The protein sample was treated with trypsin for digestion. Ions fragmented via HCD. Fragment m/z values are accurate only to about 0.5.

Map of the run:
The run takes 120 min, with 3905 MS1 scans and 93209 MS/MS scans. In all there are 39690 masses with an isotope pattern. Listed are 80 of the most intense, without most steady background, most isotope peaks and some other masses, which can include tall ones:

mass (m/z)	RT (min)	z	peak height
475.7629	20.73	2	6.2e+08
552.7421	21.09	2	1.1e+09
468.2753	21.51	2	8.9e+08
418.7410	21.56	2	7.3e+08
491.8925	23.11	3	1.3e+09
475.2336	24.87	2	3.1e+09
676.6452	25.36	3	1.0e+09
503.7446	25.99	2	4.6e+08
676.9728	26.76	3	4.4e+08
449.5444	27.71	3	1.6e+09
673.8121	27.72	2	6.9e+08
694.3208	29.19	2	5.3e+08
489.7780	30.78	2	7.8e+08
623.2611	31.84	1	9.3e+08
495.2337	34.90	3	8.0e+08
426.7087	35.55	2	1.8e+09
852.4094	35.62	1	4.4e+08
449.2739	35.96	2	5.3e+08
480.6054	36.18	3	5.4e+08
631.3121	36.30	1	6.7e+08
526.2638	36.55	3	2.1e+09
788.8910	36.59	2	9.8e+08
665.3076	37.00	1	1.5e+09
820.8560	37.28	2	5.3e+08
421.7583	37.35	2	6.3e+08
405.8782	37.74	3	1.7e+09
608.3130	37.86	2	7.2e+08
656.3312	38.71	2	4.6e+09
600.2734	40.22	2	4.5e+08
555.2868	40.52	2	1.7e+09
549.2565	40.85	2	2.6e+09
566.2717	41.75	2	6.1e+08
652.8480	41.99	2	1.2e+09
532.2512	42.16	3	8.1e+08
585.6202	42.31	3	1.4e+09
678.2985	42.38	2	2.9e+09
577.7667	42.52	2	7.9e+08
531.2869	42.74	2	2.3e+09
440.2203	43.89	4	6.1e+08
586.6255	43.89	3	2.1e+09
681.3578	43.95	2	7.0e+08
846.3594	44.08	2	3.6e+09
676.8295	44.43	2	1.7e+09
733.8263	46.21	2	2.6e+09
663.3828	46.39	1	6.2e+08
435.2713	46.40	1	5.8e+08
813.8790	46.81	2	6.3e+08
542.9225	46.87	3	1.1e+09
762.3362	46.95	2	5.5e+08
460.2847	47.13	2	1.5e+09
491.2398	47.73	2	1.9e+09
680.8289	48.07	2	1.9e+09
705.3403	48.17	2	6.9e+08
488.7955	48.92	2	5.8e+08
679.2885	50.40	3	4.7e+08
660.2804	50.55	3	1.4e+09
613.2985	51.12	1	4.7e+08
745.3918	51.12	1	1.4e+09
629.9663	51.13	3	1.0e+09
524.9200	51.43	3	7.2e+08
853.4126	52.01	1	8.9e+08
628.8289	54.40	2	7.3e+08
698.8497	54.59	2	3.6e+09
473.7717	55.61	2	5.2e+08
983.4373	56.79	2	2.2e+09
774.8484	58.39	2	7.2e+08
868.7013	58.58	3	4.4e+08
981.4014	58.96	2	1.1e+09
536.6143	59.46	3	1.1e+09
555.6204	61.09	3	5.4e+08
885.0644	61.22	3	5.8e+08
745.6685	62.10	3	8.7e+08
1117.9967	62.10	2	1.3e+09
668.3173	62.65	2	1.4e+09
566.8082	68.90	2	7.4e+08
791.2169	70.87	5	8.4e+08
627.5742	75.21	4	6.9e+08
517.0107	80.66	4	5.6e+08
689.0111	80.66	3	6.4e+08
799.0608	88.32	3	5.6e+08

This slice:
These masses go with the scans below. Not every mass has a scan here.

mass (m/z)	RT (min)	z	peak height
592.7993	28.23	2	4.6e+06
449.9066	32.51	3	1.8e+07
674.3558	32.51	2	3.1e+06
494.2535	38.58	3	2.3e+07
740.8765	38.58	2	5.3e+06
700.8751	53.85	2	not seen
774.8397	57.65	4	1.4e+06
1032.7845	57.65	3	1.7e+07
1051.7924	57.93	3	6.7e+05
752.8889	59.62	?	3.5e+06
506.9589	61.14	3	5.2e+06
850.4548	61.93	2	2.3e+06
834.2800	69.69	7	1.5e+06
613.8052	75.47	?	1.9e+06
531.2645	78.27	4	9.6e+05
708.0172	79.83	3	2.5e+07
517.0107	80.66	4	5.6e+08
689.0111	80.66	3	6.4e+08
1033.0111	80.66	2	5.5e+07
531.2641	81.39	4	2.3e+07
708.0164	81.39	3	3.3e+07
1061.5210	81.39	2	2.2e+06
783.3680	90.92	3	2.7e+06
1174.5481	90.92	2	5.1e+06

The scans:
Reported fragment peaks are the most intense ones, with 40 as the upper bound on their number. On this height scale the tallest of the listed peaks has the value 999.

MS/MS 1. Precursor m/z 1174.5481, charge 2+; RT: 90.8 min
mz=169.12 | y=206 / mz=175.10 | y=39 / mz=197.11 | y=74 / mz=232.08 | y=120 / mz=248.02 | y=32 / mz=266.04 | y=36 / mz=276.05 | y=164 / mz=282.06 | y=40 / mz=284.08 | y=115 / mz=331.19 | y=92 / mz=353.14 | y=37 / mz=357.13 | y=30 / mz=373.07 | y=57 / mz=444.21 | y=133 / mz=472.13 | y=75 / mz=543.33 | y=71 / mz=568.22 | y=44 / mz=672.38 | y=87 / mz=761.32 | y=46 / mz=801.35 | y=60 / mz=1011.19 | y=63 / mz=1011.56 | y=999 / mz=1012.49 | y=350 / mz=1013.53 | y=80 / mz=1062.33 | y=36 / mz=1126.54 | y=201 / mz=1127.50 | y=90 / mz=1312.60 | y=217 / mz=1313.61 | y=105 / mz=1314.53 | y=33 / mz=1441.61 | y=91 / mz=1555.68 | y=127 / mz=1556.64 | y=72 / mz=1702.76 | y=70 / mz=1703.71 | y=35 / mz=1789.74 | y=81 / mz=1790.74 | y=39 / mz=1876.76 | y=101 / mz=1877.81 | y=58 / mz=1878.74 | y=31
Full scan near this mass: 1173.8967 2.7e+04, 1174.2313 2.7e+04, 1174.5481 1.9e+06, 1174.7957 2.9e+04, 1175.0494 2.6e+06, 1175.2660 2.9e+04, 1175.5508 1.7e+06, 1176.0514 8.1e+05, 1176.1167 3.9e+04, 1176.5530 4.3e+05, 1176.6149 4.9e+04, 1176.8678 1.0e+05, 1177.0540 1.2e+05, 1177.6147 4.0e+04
Best candidate: DC(+57.02)PVSSFNEWDPLEEVIVGR
Confidence in the match: 0.99
What each peak is: 175.10 y1; 232.08 y2; 248.02 a2; 276.05 b2; 331.19 y3; 373.07 b3; 444.21 y4; 472.13 b4; 543.33 y5; 672.38 y6; 801.35 y7; 1011.56 y9; 1012.49 y9 13C; 1126.54 y10; 1127.50 y10 13C; 1312.60 y11; 1313.61 y11 13C; 1441.61 y12; 1555.68 y13; 1556.64 y13 13C; 1702.76 y14; 1703.71 y14 13C; 1789.74 y15; 1790.74 y15 13C; 1876.76 y16; 1877.81 y16 13C

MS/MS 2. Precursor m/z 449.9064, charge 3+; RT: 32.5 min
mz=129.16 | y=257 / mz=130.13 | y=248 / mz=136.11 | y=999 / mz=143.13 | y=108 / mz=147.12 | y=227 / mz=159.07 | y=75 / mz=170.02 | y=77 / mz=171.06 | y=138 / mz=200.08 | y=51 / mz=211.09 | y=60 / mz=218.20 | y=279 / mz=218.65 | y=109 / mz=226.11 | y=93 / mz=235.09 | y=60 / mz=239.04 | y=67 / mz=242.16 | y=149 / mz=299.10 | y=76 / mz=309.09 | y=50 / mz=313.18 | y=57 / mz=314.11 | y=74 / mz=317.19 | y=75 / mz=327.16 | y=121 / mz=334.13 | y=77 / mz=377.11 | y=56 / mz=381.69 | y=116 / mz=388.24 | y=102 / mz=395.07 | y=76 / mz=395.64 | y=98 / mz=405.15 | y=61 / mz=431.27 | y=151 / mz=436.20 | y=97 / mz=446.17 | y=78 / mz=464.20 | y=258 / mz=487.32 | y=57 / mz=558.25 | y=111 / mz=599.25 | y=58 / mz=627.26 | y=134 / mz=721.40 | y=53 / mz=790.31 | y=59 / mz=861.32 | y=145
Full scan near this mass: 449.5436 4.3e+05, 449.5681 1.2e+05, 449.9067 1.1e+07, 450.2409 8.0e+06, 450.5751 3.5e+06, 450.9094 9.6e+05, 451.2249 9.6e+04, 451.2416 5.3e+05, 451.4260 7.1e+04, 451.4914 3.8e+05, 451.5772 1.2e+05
Best candidate: PQTHYYAVAVAK
Confidence in the match: 0.99
What each peak is: 129.16 y1-H2O; 136.11 Imm-Y; 147.12 y1; 159.07 y3²⁺; 200.08 y2-H2O; 218.20 y2; 226.11 b2; 309.09 b3-H2O; 314.11 b5²⁺; 317.19 y3; 327.16 b3; 388.24 y4; 395.64 b6²⁺; 431.27 b7²⁺; 436.20 a4; 446.17 b4-H2O; 464.20 b4; 487.32 y5; 558.25 y6; 599.25 a5; 627.26 b5; 721.40 y7; 790.31 b6; 861.32 b7

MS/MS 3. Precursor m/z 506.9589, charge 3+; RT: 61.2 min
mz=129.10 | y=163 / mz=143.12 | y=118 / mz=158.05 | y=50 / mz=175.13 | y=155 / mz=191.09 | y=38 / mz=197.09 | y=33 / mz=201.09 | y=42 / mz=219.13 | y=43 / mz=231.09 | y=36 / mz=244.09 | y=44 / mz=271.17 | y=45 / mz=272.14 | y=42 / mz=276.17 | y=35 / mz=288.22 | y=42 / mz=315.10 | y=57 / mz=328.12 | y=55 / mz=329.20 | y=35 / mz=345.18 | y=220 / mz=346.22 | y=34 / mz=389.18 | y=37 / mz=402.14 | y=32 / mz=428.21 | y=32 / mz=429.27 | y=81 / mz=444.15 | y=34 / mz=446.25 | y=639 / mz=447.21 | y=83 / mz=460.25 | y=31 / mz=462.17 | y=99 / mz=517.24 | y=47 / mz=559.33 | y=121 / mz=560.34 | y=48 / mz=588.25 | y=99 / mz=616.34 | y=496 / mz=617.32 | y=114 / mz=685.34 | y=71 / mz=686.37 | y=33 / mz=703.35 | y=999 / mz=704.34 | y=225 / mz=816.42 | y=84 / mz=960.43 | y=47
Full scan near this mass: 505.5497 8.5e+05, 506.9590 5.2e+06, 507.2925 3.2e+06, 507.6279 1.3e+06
Best candidate: KIFAGADLSGITGIR
Confidence in the match: 0.99
What each peak is: 158.05 y1-NH3; 175.13 y1; 271.17 y2-NH3; 288.22 y2; 328.12 y3-NH3; 345.18 y3; 389.18 b3; 428.21 y4-H2O; 429.27 y4-NH3; 446.25 y4; 447.21 y4 13C; 460.25 b4; 517.24 b5; 559.33 y5; 588.25 b6 or b12²⁺; 616.34 y6; 617.32 y6 13C; 703.35 y7 or b7; 816.42 y8 or b8; 960.43 b10

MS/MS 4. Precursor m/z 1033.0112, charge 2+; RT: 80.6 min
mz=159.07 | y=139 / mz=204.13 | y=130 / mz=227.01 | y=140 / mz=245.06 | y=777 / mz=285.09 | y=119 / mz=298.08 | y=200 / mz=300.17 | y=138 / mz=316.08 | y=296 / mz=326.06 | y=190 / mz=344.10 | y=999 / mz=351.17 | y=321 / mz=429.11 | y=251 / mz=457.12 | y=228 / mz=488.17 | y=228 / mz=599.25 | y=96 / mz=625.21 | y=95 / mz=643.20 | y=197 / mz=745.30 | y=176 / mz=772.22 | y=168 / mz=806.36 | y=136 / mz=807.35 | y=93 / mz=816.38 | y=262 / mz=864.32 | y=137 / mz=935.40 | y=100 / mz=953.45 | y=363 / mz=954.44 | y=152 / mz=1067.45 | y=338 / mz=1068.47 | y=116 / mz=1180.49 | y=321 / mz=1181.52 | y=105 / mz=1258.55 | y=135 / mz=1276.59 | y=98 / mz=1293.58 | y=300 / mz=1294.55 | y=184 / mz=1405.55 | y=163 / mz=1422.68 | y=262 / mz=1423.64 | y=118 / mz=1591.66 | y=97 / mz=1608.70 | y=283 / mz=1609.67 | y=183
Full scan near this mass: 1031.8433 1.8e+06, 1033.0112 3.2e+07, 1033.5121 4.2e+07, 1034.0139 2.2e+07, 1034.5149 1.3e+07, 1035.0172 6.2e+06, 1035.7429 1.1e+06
Best candidate: EDVIWELLNHAQEHFGK
Confidence in the match: 0.99
What each peak is: 159.07 Imm-W; 204.13 y2; 227.01 b2-H2O; 245.06 b2; 316.08 a3; 326.06 b3-H2O; 344.10 b3; 351.17 y3; 429.11 a4; 457.12 b4; 488.17 y4; 599.25 y5-H2O; 625.21 b5-H2O; 643.20 b5; 745.30 y6; 772.22 b6; 816.38 y7; 935.40 y8-H2O; 953.45 y8; 954.44 y8 13C; 1067.45 y9; 1068.47 y9 13C; 1180.49 y10; 1181.52 y10 13C; 1276.59 y11-NH3; 1293.58 y11; 1294.55 y11 13C; 1405.55 y12-NH3; 1422.68 y12; 1423.64 y12 13C; 1591.66 y13-NH3; 1608.70 y13; 1609.67 y13 13C

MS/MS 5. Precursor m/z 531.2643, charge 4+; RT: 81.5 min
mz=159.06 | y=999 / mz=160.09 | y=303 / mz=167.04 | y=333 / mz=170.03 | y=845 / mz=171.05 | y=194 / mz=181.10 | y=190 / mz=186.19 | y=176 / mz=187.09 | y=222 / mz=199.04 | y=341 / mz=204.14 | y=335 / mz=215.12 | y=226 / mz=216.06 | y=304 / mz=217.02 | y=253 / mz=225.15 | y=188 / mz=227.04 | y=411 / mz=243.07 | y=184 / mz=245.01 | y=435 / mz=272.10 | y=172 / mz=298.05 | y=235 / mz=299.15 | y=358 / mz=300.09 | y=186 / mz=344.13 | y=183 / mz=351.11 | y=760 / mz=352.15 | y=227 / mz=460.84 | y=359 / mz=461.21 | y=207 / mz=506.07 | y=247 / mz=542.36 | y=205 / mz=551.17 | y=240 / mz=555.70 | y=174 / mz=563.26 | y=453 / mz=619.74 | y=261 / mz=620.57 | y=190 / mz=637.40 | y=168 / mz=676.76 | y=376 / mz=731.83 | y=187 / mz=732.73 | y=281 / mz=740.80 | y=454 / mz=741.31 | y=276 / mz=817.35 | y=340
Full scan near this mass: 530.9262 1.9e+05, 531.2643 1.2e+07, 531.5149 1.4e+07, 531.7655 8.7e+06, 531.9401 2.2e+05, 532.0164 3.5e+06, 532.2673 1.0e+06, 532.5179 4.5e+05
Best candidate: EDVIWELLNH(+57.02)AQEHFGK
Confidence in the match: 0.30
Not ruled out: EDVIWELLNHAQEH(+57.02)FGK 0.30; EDVIWELLNHAQE(+57.02)HFGK 0.10
What each peak is (first sequence): 159.06 Imm-W; 187.09 y2-NH3; 204.14 y2; 227.04 b2-H2O; 245.01 b2; 344.13 b3; 351.11 y3; 352.15 y3 13C; 506.07 y8²⁺; 563.26 y9²⁺; 619.74 y10²⁺; 740.80 y12²⁺

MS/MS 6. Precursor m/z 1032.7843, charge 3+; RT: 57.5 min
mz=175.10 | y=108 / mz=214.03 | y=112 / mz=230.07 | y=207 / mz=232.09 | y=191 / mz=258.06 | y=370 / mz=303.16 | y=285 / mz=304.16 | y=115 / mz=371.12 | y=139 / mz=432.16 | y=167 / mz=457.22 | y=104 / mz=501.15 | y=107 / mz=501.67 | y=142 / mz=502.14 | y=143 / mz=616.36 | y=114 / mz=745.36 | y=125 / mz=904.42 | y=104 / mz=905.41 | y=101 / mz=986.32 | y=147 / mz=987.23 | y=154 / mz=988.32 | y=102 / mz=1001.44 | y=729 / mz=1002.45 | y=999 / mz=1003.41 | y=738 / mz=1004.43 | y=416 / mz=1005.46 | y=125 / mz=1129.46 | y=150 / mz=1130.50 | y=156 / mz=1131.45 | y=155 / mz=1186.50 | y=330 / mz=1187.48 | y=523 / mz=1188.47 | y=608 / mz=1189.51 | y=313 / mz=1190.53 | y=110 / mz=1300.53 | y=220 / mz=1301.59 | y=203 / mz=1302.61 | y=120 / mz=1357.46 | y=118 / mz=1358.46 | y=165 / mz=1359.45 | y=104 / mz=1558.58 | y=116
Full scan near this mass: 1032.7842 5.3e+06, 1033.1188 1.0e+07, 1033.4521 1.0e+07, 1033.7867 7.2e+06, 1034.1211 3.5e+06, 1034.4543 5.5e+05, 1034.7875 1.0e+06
Best candidate: SSGVGEC(+57.02)GDHPC(+57.02)LPSPC(+57.02)LGGAPC(+57.02)QALEAGR
Confidence in the match: 0.90
What each peak is: 175.10 y1; 214.03 b3-H2O or y2-H2O; 232.09 y2 or b3; 303.16 y3; 371.12 b5-NH3; 432.16 y4; 501.67 y9²⁺; 616.36 y6; 904.42 y8; 986.32 b10; 1001.44 y9; 1129.46 y11; 1186.50 y12

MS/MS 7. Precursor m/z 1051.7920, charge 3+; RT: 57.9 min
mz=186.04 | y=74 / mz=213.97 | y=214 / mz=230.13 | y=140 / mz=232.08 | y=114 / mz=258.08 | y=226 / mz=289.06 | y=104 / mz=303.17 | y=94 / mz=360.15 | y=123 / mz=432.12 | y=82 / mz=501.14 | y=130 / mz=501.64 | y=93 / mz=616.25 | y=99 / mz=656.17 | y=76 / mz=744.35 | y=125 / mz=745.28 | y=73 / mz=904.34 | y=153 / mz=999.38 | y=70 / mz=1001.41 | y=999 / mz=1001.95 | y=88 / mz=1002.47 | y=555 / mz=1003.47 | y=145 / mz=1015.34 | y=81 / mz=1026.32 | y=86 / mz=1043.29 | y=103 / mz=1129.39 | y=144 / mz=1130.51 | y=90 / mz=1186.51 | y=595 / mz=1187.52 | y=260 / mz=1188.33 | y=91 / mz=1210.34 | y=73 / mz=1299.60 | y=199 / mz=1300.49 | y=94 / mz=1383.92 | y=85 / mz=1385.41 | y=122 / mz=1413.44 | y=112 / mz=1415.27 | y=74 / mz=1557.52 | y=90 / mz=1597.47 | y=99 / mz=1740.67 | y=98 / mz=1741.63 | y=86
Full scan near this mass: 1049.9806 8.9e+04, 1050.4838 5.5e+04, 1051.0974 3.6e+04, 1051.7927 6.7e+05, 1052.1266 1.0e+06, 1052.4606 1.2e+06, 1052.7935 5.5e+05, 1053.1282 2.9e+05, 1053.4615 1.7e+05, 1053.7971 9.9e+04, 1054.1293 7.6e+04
Compared with scan 6, the neutral mass is about 57.02 Da heavier. Shared peaks include scan 6's y3, y4, y6, y8, y9, y11 and y12. Shifted by that mass: scan 6's b10 to 1043.29.
Best candidate: (+57.02)-SSGVGEC(+57.02)GDHPC(+57.02)LPSPC(+57.02)LGGAPC(+57.02)QALEAGR
Confidence in the match: 0.50
Not ruled out: SSGVGEC(+57.02)GDH(+57.02)PC(+57.02)LPSPC(+57.02)LGGAPC(+57.02)QALEAGR 0.05
What each peak is (first sequence): 213.97 b2-H2O or y2-H2O; 232.08 y2 or b2; 289.06 b3; 303.17 y3; 360.15 a4; 432.12 y4; 501.14 y9²⁺; 616.25 y6; 744.35 y7; 745.28 y7 13C; 904.34 y8; 999.38 y19-NH3²⁺; 1001.41 y9; 1015.34 a10; 1026.32 b10-NH3; 1043.29 b10; 1129.39 y11; 1130.51 y11 13C; 1186.51 y12; 1187.52 y12 13C; 1210.34 y23²⁺; 1299.60 y13; 1383.92 y26²⁺; 1385.41 a13; 1413.44 b13; 1597.47 b15; 1740.67 y17; 1741.63 y17 13C

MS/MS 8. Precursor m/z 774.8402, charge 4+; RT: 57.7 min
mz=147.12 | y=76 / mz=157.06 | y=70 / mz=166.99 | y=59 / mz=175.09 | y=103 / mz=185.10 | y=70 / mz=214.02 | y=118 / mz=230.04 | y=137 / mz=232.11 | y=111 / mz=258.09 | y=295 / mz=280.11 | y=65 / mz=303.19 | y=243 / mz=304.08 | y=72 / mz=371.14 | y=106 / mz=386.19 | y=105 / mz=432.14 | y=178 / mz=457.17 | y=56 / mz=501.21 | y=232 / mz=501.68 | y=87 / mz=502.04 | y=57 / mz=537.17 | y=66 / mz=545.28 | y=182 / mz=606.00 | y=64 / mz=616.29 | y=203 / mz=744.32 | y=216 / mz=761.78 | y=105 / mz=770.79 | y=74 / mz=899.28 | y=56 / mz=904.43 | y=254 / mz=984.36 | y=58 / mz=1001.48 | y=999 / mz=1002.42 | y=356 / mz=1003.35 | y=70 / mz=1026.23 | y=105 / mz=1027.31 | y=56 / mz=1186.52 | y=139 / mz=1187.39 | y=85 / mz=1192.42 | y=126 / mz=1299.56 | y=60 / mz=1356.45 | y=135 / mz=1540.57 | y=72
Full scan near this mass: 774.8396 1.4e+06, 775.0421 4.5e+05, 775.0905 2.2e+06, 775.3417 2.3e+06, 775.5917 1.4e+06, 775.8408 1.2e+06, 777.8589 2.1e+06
Same neutral mass as scan 6, at another charge and at about the same time. The peaks in common include scan 6's y3, y4, y6, y8, y9, y9²⁺ and y12.
Best candidate: SSGVGEC(+57.02)GDHPC(+57.02)LPSPC(+57.02)LGGAPC(+57.02)QALEAGR
Confidence in the match: 0.99
What each peak is: 147.12 a2; 175.09 y1 or b2; 214.02 b3-H2O or y2-H2O; 232.11 y2 or b3; 303.19 y3; 371.14 b5-NH3; 432.14 y4; 501.21 y9²⁺; 545.28 y5; 616.29 y6; 744.32 y7; 761.78 b15-H2O²⁺; 770.79 b15²⁺; 899.28 b17²⁺; 904.43 y8; 1001.48 y9; 1002.42 y9 13C; 1186.52 y12; 1187.39 y12 13C; 1299.56 y13; 1356.45 b13; 1540.57 b15

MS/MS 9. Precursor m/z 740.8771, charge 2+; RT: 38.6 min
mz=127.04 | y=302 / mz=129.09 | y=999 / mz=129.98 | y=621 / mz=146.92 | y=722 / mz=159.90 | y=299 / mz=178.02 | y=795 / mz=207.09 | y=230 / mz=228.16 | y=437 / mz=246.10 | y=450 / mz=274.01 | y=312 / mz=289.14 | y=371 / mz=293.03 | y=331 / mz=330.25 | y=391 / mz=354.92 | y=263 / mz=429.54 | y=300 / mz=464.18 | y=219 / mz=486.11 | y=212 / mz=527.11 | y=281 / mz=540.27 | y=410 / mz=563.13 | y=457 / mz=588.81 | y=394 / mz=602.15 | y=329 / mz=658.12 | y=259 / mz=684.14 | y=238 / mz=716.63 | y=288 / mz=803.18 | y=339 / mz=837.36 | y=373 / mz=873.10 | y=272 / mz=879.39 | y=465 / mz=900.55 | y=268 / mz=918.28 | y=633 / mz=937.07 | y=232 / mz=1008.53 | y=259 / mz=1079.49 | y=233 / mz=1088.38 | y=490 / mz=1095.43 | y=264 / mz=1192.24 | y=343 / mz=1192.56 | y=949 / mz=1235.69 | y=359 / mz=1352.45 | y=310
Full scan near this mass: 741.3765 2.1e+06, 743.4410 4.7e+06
Best candidate: KC(+57.02)LAEGSGDVAFVK
Confidence in the match: 0.99
What each peak is: 129.09 y1-H2O; 146.92 y1; 228.16 y2-H2O; 246.10 y2; 289.14 b2; 464.18 y4; 540.27 y11²⁺; 563.13 y5; 602.15 b5; 803.18 b8; 879.39 y9; 918.28 b9; 1008.53 y10; 1079.49 y11; 1088.38 b11; 1192.56 y12; 1235.69 b12; 1352.45 y13

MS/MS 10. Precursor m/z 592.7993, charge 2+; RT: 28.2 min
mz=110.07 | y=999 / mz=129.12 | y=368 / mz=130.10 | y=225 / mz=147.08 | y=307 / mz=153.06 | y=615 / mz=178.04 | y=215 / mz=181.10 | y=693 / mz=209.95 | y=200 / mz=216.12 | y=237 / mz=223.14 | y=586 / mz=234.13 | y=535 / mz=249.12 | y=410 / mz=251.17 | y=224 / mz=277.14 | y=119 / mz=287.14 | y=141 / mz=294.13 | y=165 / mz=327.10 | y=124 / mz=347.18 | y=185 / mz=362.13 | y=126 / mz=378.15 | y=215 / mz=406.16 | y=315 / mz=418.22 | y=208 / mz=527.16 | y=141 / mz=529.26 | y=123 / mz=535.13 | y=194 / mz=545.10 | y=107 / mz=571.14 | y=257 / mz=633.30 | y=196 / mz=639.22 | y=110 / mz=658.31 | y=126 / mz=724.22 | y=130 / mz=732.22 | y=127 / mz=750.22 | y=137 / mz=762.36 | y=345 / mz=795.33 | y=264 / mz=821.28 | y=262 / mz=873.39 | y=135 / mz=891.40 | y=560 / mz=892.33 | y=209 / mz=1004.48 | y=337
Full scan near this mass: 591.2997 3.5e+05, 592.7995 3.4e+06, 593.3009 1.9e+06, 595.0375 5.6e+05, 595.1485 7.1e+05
Best candidate: (+43.01)-HIEESQALSK
Confidence in the match: 0.90
What each peak is: 110.07 Imm-H; 129.12 y1-H2O; 147.08 y1; 153.06 a1; 181.10 b1; 216.12 y2-H2O; 234.13 y2; 277.14 b2-NH3; 294.13 b2; 347.18 y3; 418.22 y4; 529.26 y5-NH3; 535.13 b4-NH3; 633.30 y6; 639.22 b5; 750.22 b6-NH3; 762.36 y7; 821.28 b7-NH3; 873.39 y8-H2O; 891.40 y8; 892.33 y8 13C; 1004.48 y9

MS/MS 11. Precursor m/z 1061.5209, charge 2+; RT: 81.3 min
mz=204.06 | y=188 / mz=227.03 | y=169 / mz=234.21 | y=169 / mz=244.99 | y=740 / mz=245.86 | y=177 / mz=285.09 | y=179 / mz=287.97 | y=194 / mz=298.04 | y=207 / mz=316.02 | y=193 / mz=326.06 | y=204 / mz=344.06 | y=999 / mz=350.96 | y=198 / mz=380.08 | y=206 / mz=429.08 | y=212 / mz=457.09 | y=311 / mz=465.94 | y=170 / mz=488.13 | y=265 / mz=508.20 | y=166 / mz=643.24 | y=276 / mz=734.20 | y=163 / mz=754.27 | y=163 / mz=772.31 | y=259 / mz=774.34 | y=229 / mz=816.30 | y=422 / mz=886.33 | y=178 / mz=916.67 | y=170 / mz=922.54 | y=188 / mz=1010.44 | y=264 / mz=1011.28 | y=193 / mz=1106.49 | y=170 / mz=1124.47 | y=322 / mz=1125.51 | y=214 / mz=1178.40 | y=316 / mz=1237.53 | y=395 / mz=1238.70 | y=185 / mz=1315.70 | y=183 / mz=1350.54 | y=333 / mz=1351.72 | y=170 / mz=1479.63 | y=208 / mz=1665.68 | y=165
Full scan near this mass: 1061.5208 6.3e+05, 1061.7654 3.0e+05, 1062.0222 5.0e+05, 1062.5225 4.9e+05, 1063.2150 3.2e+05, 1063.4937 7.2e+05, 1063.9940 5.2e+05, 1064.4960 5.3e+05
Compared with scan 4, this peptide measures about 57.02 Da heavier. Shared peaks include scan 4's b2, b3, b4, b5, b6, y2, y4 and y7. Moved by the same mass: that scan's y8 to 1010.44, y9 to 1124.47, y10 to 1237.53, y11 to 1350.54, y12 to 1479.63.
Best candidate: EDVIWELLNH(+57.02)AQEHFGK
Confidence in the match: 0.85
What each peak is: 204.06 y2; 227.03 b2-H2O; 244.99 b2; 316.02 a3; 326.06 b3-H2O; 344.06 b3; 429.08 a4; 457.09 b4; 488.13 y4; 643.24 b5; 754.27 b6-H2O; 772.31 b6; 816.30 y7; 886.33 b14²⁺; 1010.44 y8; 1011.28 y8 13C; 1106.49 y9-H2O; 1124.47 y9; 1125.51 y9 13C; 1237.53 y10; 1238.70 y10 13C; 1350.54 y11; 1351.72 y11 13C; 1479.63 y12; 1665.68 y13

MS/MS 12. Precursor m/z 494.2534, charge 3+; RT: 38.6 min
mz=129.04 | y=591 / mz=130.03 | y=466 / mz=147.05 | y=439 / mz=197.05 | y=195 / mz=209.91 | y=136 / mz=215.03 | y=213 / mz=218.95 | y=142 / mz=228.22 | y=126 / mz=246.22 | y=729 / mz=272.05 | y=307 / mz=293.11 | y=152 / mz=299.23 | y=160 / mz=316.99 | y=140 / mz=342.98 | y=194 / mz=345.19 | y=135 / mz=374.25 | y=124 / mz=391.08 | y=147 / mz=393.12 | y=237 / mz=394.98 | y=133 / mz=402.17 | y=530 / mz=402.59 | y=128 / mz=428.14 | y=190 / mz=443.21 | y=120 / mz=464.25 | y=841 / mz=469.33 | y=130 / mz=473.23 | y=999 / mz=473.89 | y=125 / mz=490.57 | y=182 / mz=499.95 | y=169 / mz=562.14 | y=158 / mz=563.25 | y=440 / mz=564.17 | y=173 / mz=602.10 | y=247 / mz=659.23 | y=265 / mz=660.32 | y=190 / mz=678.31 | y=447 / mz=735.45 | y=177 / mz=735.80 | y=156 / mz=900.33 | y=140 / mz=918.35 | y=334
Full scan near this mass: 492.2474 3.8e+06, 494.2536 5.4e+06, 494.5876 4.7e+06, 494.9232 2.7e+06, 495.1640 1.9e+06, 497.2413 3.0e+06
Same neutral mass as scan 9, in a different charge state and at about the same time. Shared peaks include scan 9's b5, b9, y1, y2, y4 and y5.
Best candidate: KC(+57.02)LAEGSGDVAFVK
Confidence in the match: 0.99
What each peak is: 129.04 y1-H2O; 147.05 y1; 197.05 y3²⁺; 246.22 y2; 272.05 b2-NH3; 393.12 y3; 402.17 b3 or b8²⁺; 464.25 y4; 473.23 b4; 563.25 y5; 564.17 y5 13C; 602.10 b5; 659.23 b6; 678.31 y6; 735.45 y7; 900.33 b9-H2O; 918.35 b9

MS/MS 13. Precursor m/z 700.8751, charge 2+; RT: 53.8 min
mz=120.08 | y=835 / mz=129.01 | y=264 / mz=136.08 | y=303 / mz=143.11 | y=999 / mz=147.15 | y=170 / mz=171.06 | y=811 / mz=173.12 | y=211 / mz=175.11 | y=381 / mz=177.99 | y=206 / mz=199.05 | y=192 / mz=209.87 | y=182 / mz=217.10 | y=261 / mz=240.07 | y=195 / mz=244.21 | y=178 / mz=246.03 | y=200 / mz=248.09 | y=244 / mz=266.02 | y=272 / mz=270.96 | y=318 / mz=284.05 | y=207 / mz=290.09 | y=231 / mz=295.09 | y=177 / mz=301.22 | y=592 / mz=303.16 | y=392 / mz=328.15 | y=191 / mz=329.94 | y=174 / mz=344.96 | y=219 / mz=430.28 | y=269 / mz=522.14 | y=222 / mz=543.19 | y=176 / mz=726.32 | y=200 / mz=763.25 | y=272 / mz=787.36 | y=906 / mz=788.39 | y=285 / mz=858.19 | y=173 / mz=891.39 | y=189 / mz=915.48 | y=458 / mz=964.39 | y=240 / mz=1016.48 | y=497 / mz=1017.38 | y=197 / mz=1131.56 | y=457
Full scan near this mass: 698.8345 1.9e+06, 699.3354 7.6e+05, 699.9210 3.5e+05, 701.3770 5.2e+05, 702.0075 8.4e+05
Best candidate: AVVDTGAPFIEGPK
Confidence in the match: 0.99
What each peak is: 120.08 Imm-F; 129.01 y1-H2O; 143.11 a2; 147.15 y1; 171.06 b2; 244.21 y2; 284.05 y3-NH3; 301.22 y3; 430.28 y4; 543.19 b6 or y5; 787.36 y7; 788.39 y7 13C; 915.48 y9; 1016.48 y10; 1017.38 y10 13C; 1131.56 y11

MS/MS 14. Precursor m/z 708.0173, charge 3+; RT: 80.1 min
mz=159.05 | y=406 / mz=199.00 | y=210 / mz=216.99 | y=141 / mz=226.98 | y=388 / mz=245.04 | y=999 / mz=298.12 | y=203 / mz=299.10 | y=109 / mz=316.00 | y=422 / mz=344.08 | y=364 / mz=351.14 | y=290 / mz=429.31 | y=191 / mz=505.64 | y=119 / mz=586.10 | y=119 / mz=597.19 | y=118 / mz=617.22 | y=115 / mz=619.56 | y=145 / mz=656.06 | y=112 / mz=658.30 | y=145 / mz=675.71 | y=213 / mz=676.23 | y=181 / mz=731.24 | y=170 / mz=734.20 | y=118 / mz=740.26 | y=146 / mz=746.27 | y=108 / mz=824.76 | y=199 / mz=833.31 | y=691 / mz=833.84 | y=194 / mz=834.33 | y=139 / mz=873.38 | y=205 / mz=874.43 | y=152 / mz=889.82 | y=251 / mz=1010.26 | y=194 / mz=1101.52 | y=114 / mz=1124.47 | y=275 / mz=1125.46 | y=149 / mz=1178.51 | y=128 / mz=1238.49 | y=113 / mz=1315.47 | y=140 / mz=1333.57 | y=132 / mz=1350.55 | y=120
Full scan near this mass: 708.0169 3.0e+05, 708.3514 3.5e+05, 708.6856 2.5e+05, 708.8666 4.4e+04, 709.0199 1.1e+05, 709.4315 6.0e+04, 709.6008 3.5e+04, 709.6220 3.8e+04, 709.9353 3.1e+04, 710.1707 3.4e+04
Best candidate: EDVIWELLNHAQEH(+57.02)FGK
Confidence in the match: 0.45
Not ruled out: EDVIWELLNHAQE(+57.02)HFGK 0.15; EDVIWELLNH(+57.02)AQEHFGK 0.10
What each peak is (first sequence): 159.05 Imm-W; 216.99 a2; 226.98 b2-H2O; 245.04 b2; 316.00 a3; 344.08 b3; 351.14 y3; 505.64 y8²⁺; 619.56 y10²⁺; 675.71 y11²⁺; 740.26 y12²⁺; 833.31 y13²⁺; 873.38 y7; 889.82 y14²⁺; 1124.47 y9; 1125.46 y9 13C; 1333.57 y11-NH3; 1350.55 y11

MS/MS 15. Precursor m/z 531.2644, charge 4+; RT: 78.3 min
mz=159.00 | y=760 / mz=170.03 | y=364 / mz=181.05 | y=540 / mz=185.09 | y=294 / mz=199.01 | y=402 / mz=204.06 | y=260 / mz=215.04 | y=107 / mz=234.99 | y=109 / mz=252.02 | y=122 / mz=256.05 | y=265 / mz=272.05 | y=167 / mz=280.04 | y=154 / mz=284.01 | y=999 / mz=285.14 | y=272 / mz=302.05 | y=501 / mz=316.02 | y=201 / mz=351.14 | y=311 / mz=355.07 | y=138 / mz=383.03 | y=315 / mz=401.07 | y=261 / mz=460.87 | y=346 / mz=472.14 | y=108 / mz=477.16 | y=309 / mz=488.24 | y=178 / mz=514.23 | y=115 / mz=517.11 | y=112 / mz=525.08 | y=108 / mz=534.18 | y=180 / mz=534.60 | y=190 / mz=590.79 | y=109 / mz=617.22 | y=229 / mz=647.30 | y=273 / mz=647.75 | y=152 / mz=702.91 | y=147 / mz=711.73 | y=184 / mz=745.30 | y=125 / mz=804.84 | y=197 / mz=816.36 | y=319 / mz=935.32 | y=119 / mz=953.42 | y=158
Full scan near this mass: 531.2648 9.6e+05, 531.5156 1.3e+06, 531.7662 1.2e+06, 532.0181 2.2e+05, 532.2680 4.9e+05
Best candidate: (+57.02)-EDVIWELLNHAQEHFGK
Confidence in the match: 0.25
Not ruled out: ED(+57.02)VIWELLNHAQEHFGK 0.25; E(+57.02)DVIWELLNHAQEHFGK 0.25
What each peak is (first sequence): 159.00 Imm-W; 204.06 y2; 284.01 b2-H2O; 302.05 b2; 351.14 y3; 383.03 b3-H2O; 401.07 b3; 477.16 y8²⁺; 488.24 y4; 514.23 b4; 534.60 y9²⁺; 590.79 y10²⁺; 617.22 y5; 647.30 y11²⁺; 702.91 y12-H2O²⁺; 711.73 y12²⁺; 745.30 y6; 804.84 y13²⁺; 816.36 y7; 953.42 y8

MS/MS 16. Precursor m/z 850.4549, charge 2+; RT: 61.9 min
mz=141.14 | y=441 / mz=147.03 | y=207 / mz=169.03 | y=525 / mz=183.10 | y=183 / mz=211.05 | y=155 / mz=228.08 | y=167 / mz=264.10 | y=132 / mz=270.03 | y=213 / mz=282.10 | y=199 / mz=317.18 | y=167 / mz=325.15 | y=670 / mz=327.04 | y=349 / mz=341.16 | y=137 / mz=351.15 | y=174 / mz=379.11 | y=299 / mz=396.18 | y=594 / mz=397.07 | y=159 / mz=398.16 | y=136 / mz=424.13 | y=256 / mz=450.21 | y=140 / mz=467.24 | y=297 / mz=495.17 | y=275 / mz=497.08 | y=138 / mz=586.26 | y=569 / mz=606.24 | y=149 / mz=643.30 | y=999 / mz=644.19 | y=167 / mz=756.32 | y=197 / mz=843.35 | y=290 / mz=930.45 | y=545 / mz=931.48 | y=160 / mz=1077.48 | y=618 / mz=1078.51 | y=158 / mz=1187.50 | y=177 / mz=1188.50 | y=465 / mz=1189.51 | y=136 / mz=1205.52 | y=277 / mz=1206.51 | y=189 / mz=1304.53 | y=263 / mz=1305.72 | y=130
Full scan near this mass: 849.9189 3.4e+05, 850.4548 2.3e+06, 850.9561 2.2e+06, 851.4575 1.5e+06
Best candidate: APLNVQFSSLGPGDAVK
Confidence in the match: 0.99
What each peak is: 141.14 a2; 147.03 y1; 169.03 b2; 228.08 y2-H2O; 264.10 b3-H2O; 282.10 b3; 317.18 y3; 379.11 b4-NH3; 396.18 b4; 397.07 b4 13C; 467.24 a5; 495.17 b5; 586.26 y6; 606.24 b6-NH3; 643.30 y7; 644.19 y7 13C; 756.32 y8; 843.35 y9; 930.45 y10; 931.48 y10 13C; 1077.48 y11; 1078.51 y11 13C; 1187.50 y12-H2O; 1188.50 y12-NH3; 1189.51 y12-NH3 13C; 1205.52 y12; 1206.51 y12 13C; 1304.53 y13; 1305.72 y13 13C

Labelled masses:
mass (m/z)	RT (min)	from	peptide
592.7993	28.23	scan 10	(+43.01)-HIEESQALSK
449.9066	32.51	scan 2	PQTHYYAVAVAK
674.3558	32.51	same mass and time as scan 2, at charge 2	PQTHYYAVAVAK
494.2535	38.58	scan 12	KC(+57.02)LAEGSGDVAFVK
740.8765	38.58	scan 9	KC(+57.02)LAEGSGDVAFVK
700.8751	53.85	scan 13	AVVDTGAPFIEGPK
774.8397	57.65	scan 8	SSGVGEC(+57.02)GDHPC(+57.02)LPSPC(+57.02)LGGAPC(+57.02)QALEAGR
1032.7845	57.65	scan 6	SSGVGEC(+57.02)GDHPC(+57.02)LPSPC(+57.02)LGGAPC(+57.02)QALEAGR
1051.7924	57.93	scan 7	(+57.02)-SSGVGEC(+57.02)GDHPC(+57.02)LPSPC(+57.02)LGGAPC(+57.02)QALEAGR (uncertain)
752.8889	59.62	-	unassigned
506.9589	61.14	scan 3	KIFAGADLSGITGIR
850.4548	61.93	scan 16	APLNVQFSSLGPGDAVK
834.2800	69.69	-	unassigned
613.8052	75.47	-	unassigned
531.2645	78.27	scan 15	(+57.02)-EDVIWELLNHAQEHFGK (only a guess)
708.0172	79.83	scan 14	EDVIWELLNHAQEH(+57.02)FGK (only a guess)
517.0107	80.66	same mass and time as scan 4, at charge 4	EDVIWELLNHAQEHFGK
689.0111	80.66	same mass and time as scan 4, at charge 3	EDVIWELLNHAQEHFGK
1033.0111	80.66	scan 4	EDVIWELLNHAQEHFGK
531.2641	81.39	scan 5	EDVIWELLNH(+57.02)AQEHFGK (only a guess)
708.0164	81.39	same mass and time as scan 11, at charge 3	EDVIWELLNH(+57.02)AQEHFGK
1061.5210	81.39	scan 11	EDVIWELLNH(+57.02)AQEHFGK
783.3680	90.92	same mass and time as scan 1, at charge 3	DC(+57.02)PVSSFNEWDPLEEVIVGR
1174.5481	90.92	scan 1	DC(+57.02)PVSSFNEWDPLEEVIVGR